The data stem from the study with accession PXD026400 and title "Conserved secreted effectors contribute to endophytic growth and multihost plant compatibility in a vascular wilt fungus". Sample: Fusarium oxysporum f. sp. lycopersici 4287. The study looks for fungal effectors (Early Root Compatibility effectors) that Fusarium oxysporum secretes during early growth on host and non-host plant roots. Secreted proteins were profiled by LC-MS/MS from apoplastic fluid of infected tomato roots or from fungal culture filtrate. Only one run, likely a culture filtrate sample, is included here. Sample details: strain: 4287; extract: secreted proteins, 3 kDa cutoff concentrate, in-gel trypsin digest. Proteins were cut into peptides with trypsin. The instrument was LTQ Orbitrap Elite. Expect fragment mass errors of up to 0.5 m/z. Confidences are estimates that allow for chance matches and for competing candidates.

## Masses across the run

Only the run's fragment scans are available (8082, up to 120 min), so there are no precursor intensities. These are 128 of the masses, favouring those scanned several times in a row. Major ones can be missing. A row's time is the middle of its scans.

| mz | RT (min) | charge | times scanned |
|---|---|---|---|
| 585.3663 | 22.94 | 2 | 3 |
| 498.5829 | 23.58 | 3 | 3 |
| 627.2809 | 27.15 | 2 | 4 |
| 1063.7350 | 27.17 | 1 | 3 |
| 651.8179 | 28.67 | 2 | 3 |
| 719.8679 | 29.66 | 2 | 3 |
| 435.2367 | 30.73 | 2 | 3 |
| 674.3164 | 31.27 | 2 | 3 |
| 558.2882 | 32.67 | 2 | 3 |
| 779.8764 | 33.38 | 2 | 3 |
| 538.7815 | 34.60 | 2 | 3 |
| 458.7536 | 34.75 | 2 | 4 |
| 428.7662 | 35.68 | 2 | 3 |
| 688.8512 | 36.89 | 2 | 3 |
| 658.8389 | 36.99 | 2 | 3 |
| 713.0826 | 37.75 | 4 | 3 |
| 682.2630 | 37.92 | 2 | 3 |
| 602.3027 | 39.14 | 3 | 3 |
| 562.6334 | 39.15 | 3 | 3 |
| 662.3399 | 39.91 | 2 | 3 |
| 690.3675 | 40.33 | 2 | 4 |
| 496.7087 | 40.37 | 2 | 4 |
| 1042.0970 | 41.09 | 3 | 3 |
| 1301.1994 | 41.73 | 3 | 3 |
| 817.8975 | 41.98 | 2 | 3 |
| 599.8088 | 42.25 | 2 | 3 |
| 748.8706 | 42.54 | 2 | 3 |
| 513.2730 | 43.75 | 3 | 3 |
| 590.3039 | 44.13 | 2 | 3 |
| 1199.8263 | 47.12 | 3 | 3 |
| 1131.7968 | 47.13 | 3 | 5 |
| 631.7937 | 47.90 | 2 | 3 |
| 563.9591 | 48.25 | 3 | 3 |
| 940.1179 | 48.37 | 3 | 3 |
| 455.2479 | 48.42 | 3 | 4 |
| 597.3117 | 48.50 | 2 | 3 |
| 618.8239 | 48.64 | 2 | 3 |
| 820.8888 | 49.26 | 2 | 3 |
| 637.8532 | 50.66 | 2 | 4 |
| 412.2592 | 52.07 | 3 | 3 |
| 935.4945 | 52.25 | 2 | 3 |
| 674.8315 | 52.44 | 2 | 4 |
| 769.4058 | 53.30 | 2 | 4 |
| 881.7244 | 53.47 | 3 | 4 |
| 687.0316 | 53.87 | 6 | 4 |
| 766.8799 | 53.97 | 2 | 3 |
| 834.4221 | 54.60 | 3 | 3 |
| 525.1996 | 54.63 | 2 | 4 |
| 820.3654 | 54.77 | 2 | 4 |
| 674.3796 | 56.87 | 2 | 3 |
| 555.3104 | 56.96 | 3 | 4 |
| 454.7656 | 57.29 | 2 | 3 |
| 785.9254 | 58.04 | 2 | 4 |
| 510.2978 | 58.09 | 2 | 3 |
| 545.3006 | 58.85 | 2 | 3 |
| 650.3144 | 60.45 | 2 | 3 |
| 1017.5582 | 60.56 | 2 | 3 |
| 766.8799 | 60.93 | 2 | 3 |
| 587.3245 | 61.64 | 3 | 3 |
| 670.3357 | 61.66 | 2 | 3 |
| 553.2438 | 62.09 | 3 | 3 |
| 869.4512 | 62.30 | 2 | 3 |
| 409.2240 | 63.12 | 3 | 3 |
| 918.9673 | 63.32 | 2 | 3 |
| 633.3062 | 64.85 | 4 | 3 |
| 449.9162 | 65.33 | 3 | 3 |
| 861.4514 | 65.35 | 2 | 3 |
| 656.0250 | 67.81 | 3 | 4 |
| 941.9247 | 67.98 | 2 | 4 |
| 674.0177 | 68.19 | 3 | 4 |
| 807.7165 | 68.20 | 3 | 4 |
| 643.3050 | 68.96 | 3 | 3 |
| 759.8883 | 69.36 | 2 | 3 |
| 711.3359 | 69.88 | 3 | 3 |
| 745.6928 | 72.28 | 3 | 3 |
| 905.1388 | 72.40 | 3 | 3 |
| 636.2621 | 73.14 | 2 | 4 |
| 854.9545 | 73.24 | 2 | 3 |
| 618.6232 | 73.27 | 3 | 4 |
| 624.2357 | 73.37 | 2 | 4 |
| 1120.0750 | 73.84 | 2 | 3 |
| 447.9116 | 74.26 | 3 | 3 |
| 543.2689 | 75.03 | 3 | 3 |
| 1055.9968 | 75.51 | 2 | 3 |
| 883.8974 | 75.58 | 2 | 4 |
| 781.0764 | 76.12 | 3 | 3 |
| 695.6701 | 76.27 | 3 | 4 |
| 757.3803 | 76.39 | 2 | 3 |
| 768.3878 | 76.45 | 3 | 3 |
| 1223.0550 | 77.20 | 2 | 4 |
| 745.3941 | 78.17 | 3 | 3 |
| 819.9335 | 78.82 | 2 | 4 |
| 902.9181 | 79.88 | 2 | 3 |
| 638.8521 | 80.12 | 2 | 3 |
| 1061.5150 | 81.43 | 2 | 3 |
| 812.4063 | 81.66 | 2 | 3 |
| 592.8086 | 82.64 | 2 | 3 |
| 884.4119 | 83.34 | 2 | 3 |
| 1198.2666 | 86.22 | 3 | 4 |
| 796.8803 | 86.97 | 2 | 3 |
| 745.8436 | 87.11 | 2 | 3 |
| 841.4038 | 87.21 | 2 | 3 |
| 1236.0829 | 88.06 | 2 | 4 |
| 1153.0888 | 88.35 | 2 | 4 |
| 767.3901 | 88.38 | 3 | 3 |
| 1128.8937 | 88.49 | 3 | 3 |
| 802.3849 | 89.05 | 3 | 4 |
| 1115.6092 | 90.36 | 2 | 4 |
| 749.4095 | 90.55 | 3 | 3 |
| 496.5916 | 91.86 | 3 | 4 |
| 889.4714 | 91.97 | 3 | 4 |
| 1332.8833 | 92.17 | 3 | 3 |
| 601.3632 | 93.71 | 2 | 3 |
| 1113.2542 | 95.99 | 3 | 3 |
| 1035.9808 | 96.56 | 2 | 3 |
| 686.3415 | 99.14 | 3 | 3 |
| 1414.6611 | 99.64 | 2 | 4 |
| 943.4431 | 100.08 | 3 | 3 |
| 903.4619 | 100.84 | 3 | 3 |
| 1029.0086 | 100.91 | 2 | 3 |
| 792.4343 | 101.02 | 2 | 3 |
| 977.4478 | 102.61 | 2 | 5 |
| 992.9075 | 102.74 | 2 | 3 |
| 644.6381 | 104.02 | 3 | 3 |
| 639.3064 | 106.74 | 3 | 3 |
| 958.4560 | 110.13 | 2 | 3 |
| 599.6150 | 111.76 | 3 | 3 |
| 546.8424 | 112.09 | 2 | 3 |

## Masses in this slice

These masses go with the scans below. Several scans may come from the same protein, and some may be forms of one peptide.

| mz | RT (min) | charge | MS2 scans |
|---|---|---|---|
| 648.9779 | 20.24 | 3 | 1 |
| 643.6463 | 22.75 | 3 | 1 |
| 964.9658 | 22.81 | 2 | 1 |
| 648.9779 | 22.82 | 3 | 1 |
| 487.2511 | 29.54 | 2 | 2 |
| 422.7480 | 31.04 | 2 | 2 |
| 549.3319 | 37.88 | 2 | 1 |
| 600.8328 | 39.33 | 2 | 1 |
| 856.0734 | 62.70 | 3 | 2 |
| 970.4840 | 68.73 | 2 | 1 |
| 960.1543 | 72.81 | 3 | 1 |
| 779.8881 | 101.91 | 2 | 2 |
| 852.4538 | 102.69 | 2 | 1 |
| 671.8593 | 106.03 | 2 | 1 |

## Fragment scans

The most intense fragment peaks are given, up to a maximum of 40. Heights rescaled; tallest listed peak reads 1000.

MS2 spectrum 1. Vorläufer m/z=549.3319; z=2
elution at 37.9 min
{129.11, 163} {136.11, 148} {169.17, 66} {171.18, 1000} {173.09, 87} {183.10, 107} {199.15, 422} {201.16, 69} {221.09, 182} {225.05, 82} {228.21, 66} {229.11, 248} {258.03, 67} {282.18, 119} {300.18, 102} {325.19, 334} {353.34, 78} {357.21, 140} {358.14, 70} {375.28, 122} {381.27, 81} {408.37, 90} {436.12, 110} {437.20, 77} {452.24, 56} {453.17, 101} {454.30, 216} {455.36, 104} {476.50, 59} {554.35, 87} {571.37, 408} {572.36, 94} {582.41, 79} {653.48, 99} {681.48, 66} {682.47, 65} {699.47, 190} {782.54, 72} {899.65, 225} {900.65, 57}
What each peak is: 375.28: y_3 +QEV, 571.37: y_5 +PV, 699.47: y_6 +K, 899.65: y_8 +TV, 199.15: b_2 +VV, 300.18: b_3 +T, 229.11: y_2-H2O, 357.21: y_3-H2O, 554.35: y_5-NH3, 681.48: y_6-H2O, 282.18: b_3-H2O, 381.27: b_4-H2O, 171.18: a_2, 572.36: y_5 isotope, 900.65: y_8 isotope
Best hit: VVTVKPVQEV, 0.99

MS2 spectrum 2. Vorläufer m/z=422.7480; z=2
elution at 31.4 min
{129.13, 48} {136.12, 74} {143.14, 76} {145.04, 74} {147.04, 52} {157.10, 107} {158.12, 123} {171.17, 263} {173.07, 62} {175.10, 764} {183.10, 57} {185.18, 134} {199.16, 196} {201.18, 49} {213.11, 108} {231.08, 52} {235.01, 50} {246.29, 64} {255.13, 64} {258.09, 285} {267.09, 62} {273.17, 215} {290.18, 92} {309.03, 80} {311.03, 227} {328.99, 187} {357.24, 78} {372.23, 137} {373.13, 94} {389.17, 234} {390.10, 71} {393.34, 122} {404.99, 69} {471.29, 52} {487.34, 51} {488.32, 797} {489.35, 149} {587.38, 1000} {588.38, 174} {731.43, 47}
What each peak is: 175.10: y_1 +R, 290.18: y_2 +D, 389.17: y_3 +V, 488.32: y_4 +V, 587.38: y_5 +V, 145.04: b_2 +SG, 258.09: b_3 +I, 357.24: b_4 +V, 157.10: y_1-H2O, 158.12: y_1-NH3, 273.17: y_2-NH3, 372.23: y_3-NH3, 471.29: y_4-NH3, 390.10: y_3 isotope, 489.35: y_4 isotope, 588.38: y_5 isotope
Best hit: SGIVVVDR, 0.99

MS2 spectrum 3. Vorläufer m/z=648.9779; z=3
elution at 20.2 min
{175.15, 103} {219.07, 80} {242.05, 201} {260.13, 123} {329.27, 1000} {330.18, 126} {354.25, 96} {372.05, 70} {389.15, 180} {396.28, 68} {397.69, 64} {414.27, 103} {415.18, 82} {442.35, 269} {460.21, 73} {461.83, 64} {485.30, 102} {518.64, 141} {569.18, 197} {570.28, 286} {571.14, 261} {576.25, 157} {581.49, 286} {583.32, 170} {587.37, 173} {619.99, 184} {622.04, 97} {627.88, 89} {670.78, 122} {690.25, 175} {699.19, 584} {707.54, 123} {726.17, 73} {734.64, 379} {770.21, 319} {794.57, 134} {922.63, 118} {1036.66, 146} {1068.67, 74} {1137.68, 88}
What each peak is: 175.15: y_1 +R, 329.27: y_3 +PG, 442.35: y_4 +I, 707.54: y_6 +HK, 794.57: y_7 +S, 397.69: y_7++, 922.63: y_9 +GA, 461.83: y_9++, 1036.66: y_10 +N, 1137.68: y_11 +T, 670.78: y_13++ +TT, 699.19: y_14++ +G, 734.64: y_15++ +A, 770.21: y_16++ +A, 260.13: b_3 +DGS, 576.25: b_13++, 726.17: y_15-NH3++, 389.15: b_4-H2O, 460.21: b_5-H2O, 354.25: b_8++ or y_6++, 619.99: b_14++ or y_12++
Best hit: DGSM(ox)AAGTTTNGASHKIPGR, 0.99

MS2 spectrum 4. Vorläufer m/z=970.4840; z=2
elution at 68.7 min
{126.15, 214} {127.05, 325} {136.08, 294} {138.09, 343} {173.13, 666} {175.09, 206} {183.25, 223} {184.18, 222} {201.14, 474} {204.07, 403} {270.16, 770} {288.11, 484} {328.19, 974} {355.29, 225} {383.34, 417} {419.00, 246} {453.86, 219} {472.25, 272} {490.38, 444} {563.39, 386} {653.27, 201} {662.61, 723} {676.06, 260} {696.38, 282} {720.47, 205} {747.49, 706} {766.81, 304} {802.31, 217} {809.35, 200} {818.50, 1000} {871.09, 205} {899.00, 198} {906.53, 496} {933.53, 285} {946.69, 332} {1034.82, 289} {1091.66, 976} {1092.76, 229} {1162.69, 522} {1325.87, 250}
What each peak is: 175.09: y_1 +R, 747.49: y_7, 818.50: y_8 +A, 933.53: y_9 +D, 1034.82: y_10 +T, 1091.66: y_11 +G, 1162.69: y_12 +A, 1325.87: y_13 +Y, 201.14: b_2 +SI, 288.11: b_3 +S, 906.53: b_9, 183.25: b_2-H2O, 270.16: b_3-H2O, 383.34: b_4-H2O, 173.13: a_2, 472.25: a_5, 136.08: immonium Y, 1092.76: y_11 isotope
Best hit: SISIVDYAGTDAPTTSSVR, 0.99

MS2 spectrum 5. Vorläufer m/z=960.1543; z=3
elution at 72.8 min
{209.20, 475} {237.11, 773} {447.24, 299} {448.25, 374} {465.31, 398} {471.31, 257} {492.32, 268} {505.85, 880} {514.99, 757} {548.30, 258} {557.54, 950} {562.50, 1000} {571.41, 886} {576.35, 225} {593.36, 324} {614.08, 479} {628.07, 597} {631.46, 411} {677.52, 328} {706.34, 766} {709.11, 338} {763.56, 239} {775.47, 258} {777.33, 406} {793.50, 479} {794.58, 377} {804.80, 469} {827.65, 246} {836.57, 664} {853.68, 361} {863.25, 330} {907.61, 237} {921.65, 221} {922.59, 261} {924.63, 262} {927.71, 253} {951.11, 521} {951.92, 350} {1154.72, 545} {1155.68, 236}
What each peak is: 593.36: y_5, 706.34: y_6 +I, 777.33: y_7 +A, 924.63: y_8 +F, 1154.72: y_10 +TE, 237.11: b_2 +HV, 514.99: b_9++, 571.41: b_10++ +L, 628.07: b_11++ +I, 827.65: b_15++, 863.25: b_16++ +A, 576.35: y_5-NH3, 907.61: y_8-NH3, 209.20: a_2, 447.24: b_4-H2O or y_4-H2O, 465.31: y_4 or b_4, 471.31: b_8++ or b_13+++, 677.52: b_12++ or y_12++, 763.56: y_14++ or b_14++, 1155.68: y_10 isotope
Best hit: HVLDHTTHSLIVGDQATEFAIQNGFK, 0.99

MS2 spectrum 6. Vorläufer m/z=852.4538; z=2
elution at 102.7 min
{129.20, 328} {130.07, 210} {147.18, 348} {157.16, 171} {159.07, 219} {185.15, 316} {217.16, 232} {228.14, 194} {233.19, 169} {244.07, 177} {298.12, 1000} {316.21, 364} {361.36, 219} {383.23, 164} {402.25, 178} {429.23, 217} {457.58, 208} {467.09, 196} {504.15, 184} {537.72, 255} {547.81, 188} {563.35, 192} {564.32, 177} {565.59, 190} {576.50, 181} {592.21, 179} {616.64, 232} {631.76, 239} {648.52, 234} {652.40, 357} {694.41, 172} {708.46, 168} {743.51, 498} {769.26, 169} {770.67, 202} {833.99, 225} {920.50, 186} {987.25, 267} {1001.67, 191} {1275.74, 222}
What each peak is: 147.18: y_1 +K, 361.36: y_3 +TI, 743.51: y_6 +PWV, 1275.74: y_10, 217.16: b_2 +DT, 316.21: b_3 +V, 429.23: b_4 +L, 576.50: b_5 +F, 129.20: y_1-H2O, 298.12: b_3-H2O, 159.07: immonium W
Best hit: DTVLFQEQPWVTIK, 0.98

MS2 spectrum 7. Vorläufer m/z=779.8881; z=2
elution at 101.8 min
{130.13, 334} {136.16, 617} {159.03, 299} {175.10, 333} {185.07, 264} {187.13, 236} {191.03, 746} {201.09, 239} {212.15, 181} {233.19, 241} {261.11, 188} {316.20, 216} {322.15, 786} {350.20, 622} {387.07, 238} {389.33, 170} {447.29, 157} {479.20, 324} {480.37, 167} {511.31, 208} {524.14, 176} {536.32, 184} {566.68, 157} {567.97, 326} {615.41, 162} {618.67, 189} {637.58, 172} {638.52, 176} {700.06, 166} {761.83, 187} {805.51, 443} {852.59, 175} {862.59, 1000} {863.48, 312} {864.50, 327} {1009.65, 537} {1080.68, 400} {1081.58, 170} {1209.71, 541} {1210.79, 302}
What each peak is: 175.10: y_1 +R, 389.33: y_3 +IT, 536.32: y_4 +F, 637.58: y_5 +T, 805.51: y_7 +PA, 862.59: y_8 +G, 1009.65: y_9 +F, 1080.68: y_10 +A, 1209.71: y_11 +E, 350.20: b_2 +YW, 479.20: b_3 +E, 322.15: a_2, 159.03: immonium W, 863.48: y_8 isotope, 1081.58: y_10 isotope, 1210.79: y_11 isotope
Best hit: YWEAFGPATFITR, 0.99

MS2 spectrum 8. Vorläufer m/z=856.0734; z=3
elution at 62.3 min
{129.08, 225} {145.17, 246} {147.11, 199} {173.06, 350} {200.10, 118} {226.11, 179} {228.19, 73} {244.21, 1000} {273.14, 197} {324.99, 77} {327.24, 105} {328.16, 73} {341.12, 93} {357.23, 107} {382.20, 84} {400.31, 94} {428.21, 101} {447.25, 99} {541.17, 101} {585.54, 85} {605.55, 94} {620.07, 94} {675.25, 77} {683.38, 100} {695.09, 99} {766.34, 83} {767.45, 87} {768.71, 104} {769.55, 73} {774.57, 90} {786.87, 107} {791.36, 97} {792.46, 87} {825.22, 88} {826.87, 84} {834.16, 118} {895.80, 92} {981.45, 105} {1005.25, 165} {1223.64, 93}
What each peak is: 147.11: y_1 +K, 244.21: y_2 +P, 357.23: y_3 +I, 1223.64: y_10, 826.87: y_14++, 1005.25: y_18++, 173.06: b_2 +TA, 981.45: b_19++, 129.08: y_1-H2O, 226.11: y_2-H2O, 428.21: b_5-NH3, 541.17: b_6-NH3, 145.17: a_2
Best hit: TATGNLGDNADAQNPDKYDFTIPK, 0.90

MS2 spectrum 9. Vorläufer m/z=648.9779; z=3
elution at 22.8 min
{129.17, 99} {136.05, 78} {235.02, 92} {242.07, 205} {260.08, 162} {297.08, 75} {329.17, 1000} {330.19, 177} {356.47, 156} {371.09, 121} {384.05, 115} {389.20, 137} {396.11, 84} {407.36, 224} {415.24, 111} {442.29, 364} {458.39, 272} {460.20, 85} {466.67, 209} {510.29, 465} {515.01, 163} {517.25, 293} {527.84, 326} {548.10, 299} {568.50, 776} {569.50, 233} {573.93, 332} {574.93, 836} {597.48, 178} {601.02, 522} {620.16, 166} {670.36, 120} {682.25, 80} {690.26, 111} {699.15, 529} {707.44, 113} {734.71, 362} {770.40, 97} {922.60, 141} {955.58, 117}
The same precursor as scan 3, but 3 min later. Shared peaks include that scan's y_3, y_4, y_6, y_9, y_13++, y_14++, y_15++ and y_16++.
What each peak is: 329.17: y_3 +PGR, 442.29: y_4 +I, 707.44: y_6 +HK, 922.60: y_9 +GAS, 670.36: y_13++, 699.15: y_14++ +G, 734.71: y_15++ +A, 770.40: y_16++ +A, 260.08: b_3 +DGS, 242.07: b_3-H2O, 460.20: b_5-H2O, 620.16: y_12++ or b_14++
Best hit: DGSM(ox)AAGTTTNGASHKIPGR, 0.99

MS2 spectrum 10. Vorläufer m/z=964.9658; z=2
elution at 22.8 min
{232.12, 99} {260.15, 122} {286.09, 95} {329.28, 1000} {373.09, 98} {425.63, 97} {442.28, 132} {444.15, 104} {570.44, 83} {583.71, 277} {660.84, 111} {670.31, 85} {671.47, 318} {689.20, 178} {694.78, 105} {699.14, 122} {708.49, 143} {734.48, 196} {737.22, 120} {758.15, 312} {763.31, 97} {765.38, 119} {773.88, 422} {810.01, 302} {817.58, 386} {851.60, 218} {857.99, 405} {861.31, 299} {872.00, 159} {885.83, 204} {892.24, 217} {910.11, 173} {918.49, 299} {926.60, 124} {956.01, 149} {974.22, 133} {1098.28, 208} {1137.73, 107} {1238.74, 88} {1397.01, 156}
Relative to scan 3, this peptide measures about 15.99 Da lighter. The peaks in common include scan 3's b_3, y_3, y_4, y_11, y_13++, y_14++ and y_15++.
What each peak is: 329.28: y_3 +PGR, 442.28: y_4 +I, 570.44: y_5 +K, 1137.73: y_11, 1238.74: y_12 +T, 670.31: y_13++ +T, 1397.01: y_14 +G, 699.14: y_14++, 734.48: y_15++ +A, 260.15: b_3 +DGS, 373.09: b_4-H2O, 444.15: b_5-H2O, 671.47: b_15-H2O++, 232.12: y_2 or a_3, 956.01: precursor-H2O++
Best hit: DGSMAAGTTTNGASHKIPGR, 0.99

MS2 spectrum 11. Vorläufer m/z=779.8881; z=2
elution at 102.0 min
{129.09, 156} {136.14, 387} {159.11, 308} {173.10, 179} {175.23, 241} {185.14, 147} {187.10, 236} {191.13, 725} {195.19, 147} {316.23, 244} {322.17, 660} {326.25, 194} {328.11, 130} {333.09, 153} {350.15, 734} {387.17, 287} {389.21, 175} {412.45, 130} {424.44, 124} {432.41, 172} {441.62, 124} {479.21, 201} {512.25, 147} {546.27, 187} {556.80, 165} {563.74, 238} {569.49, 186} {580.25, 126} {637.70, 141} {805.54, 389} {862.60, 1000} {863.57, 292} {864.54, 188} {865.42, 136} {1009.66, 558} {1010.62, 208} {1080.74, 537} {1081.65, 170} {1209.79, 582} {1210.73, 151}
Same precursor as scan 7 and at about the same time. Recurring here: scan 7's y_1, y_3, y_5, y_7, y_8, y_9, y_10 and y_11.
What each peak is: 175.23: y_1 +R, 389.21: y_3 +IT, 637.70: y_5 +TF, 805.54: y_7 +PA, 862.60: y_8 +G, 1009.66: y_9 +F, 1080.74: y_10 +A, 1209.79: y_11 +E, 350.15: b_2 +YW, 479.21: b_3 +E, 322.17: a_2, 159.11: immonium W, 863.57: y_8 isotope, 1010.62: y_9 isotope, 1081.65: y_10 isotope, 1210.73: y_11 isotope
Best hit: YWEAFGPATFITR, 0.99

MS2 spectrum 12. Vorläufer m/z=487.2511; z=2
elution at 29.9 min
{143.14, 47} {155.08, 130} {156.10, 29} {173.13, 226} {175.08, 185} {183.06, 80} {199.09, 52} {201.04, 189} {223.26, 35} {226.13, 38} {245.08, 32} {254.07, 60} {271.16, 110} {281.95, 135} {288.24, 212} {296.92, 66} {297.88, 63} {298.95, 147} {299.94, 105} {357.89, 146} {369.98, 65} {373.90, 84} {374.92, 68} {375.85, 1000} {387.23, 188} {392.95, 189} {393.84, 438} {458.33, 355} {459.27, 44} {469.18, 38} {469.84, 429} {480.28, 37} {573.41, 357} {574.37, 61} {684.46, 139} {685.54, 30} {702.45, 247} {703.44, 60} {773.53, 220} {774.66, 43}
What each peak is: 175.08: y_1 +R, 288.24: y_2 +L, 387.23: y_3 +V, 458.33: y_4 +A, 573.41: y_5 +D, 702.45: y_6 +E, 773.53: y_7 +A, 201.04: b_2 +EA, 271.16: y_2-NH3, 684.46: y_6-H2O, 183.06: b_2-H2O, 254.07: b_3-H2O, 173.13: a_2, 459.27: y_4 isotope, 574.37: y_5 isotope, 685.54: y_6-H2O isotope, 703.44: y_6 isotope, 774.66: y_7 isotope
Best hit: EAAEDAVLR, 0.99

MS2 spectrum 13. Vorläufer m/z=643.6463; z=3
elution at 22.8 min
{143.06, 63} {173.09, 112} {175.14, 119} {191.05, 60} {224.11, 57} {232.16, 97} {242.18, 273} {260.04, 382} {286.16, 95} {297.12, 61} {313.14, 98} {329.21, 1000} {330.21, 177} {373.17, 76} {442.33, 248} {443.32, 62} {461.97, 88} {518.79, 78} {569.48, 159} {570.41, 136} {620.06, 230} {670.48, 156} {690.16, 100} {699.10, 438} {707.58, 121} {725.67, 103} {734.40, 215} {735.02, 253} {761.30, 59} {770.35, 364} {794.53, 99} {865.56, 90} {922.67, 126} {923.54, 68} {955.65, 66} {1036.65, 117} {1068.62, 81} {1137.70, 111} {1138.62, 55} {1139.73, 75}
Same neutral mass as scan 10, at another charge and at about the same time. The peaks in common include scan 10's b_3, y_3, y_4, y_5, y_11, y_13++, y_14++ and y_15++.
What each peak is: 175.14: y_1 +R, 232.16: y_2 +G, 329.21: y_3 +P, 442.33: y_4 +I, 570.41: y_5 +K, 707.58: y_6 +H, 794.53: y_7 +S, 865.56: y_8 +A, 922.67: y_9 +G, 461.97: y_9++, 1036.65: y_10 +N, 518.79: y_10++, 1137.70: y_11 +T, 569.48: y_11++, 620.06: y_12++ +T, 670.48: y_13++ +T, 699.10: y_14++ +G, 734.40: y_15++ +A, 770.35: y_16++ +A, 173.09: b_2 +DG, 260.04: b_3 +S, 725.67: y_15-H2O++, 242.18: b_3-H2O, 373.17: b_4-H2O, 443.32: y_4 isotope, 923.54: y_9 isotope, 1138.62: y_11 isotope
Best hit: DGSMAAGTTTNGASHKIPGR, 0.99

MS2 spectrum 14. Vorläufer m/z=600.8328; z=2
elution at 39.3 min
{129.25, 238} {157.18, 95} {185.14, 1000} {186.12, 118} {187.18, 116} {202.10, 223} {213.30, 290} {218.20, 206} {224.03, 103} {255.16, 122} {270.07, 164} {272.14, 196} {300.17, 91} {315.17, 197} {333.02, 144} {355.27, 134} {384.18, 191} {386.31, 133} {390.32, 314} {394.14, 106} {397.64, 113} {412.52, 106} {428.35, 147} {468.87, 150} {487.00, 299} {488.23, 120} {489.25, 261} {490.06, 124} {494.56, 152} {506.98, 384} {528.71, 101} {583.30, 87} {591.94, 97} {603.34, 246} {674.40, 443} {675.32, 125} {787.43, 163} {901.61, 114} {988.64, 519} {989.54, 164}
What each peak is: 218.20: y_2 +AK, 333.02: y_3 +D, 390.32: y_4 +G, 489.25: y_5 +V, 603.34: y_6 +N, 674.40: y_7 +A, 787.43: y_8 +L, 901.61: y_9 +N, 988.64: y_10 +S, 213.30: b_2 +LV, 300.17: b_3 +S, 129.25: y_1-H2O, 315.17: y_3-H2O, 185.14: a_2, 272.14: a_3, 386.31: a_4, 591.94: precursor-H2O++, 675.32: y_7 isotope, 989.54: y_10 isotope
Best hit: LVSNLANVGDAK, 0.99

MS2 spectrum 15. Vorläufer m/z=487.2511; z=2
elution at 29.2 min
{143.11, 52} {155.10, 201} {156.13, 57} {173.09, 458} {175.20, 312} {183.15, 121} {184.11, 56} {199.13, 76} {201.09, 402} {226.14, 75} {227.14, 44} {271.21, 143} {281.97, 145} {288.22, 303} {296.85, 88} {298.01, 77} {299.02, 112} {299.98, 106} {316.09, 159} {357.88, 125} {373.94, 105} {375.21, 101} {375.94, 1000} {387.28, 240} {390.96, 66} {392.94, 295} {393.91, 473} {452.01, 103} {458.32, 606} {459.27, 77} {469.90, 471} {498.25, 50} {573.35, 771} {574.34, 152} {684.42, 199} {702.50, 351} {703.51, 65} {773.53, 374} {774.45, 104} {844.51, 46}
The same precursor as scan 12. Recurring here: that scan's b_2, y_1, y_2, y_3, y_4, y_5, y_6 and y_7.
What each peak is: 175.20: y_1 +R, 288.22: y_2 +L, 387.28: y_3 +V, 458.32: y_4 +A, 573.35: y_5 +D, 702.50: y_6 +E, 773.53: y_7 +A, 844.51: y_8 +A, 201.09: b_2 +EA, 271.21: y_2-NH3, 684.42: y_6-H2O, 183.15: b_2-H2O, 498.25: b_5-H2O, 173.09: a_2, 459.27: y_4 isotope, 574.34: y_5 isotope, 703.51: y_6 isotope, 774.45: y_7 isotope
Best hit: EAAEDAVLR, 0.99

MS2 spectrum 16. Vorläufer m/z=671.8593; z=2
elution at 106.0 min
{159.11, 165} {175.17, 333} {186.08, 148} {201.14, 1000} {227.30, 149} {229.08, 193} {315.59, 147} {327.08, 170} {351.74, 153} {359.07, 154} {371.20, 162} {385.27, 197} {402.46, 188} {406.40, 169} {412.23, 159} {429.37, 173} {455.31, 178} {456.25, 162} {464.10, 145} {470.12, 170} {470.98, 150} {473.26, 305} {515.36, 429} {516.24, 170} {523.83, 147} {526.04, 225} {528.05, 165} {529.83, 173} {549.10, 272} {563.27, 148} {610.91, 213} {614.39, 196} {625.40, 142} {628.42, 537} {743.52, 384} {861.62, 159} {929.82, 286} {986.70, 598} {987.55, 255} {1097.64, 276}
What each peak is: 175.17: y_1 +R, 402.46: y_3 +NL, 515.36: y_4 +L, 628.42: y_5 +L, 743.52: y_6 +D, 929.82: y_7 +W, 986.70: y_8 +G, 614.39: y_10++ +LQ, 229.08: b_2 +DL, 385.27: y_3-NH3, 1097.64: y_9-NH3, 201.14: a_2, 159.11: immonium W, 516.24: y_4 isotope, 987.55: y_8 isotope
Best hit: DLQGWDLLNLR, 0.99

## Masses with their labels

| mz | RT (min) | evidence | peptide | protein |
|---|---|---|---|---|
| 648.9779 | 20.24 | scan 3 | DGSM(ox)AAGTTTNGASHKIPGR | N4-(Beta-N-acetylglucosaminyl)-L-asparaginase (A0A0J9UQX1) |
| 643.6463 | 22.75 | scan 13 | DGSMAAGTTTNGASHKIPGR | N4-(Beta-N-acetylglucosaminyl)-L-asparaginase (A0A0J9UQX1) |
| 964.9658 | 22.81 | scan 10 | DGSMAAGTTTNGASHKIPGR | N4-(Beta-N-acetylglucosaminyl)-L-asparaginase (A0A0J9UQX1) |
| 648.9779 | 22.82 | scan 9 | DGSM(ox)AAGTTTNGASHKIPGR | N4-(Beta-N-acetylglucosaminyl)-L-asparaginase (A0A0J9UQX1) |
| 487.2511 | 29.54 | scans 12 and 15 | EAAEDAVLR | N4-(Beta-N-acetylglucosaminyl)-L-asparaginase (A0A0J9UQX1) |
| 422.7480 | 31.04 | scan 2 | SGIVVVDR | N4-(Beta-N-acetylglucosaminyl)-L-asparaginase (A0A0J9UQX1) |
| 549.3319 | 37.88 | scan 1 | VVTVKPVQEV | N4-(Beta-N-acetylglucosaminyl)-L-asparaginase (A0A0J9UQX1) |
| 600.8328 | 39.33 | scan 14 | LVSNLANVGDAK | FUB7 |
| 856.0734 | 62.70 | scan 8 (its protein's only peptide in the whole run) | TATGNLGDNADAQNPDKYDFTIPK | Auxiliary Activity family 9 catalytic domain-containing protein (A0A0J9V3W8) (rests on one peptide) |
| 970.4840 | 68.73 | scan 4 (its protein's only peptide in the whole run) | SISIVDYAGTDAPTTSSVR | GH16 domain-containing protein (A0A0J9V9F3) (rests on one peptide) |
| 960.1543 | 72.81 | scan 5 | HVLDHTTHSLIVGDQATEFAIQNGFK | N4-(Beta-N-acetylglucosaminyl)-L-asparaginase (A0A0J9UQX1) |
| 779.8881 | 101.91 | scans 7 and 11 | YWEAFGPATFITR | FUB7 |
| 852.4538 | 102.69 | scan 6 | DTVLFQEQPWVTIK | Isoamyl alcohol oxidase (A0A0J9VPK4) |
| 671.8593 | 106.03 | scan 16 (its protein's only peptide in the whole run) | DLQGWDLLNLR | L-tyrosine decarboxylase C-terminal domain-containing protein (A0A0J9UGP5) (rests on one peptide) |

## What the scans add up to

- Scans 1, 2, 3, 5, 9, 10, 12, 13 and 15: 5 peptides of N4-(Beta-N-acetylglucosaminyl)-L-asparaginase (FOXG_04115, A0A0J9UQX1). These scans cover residues 118-143, 213-232, 282-290, 300-307 and 334-343 of its 343 residues.
- Scans 7, 11 and 14: 2 peptides of Sulfhydrylase FUB7 (FUB7, A0A0D2YG02). These scans cover residues 254-266 and 367-378 of its 433 residues.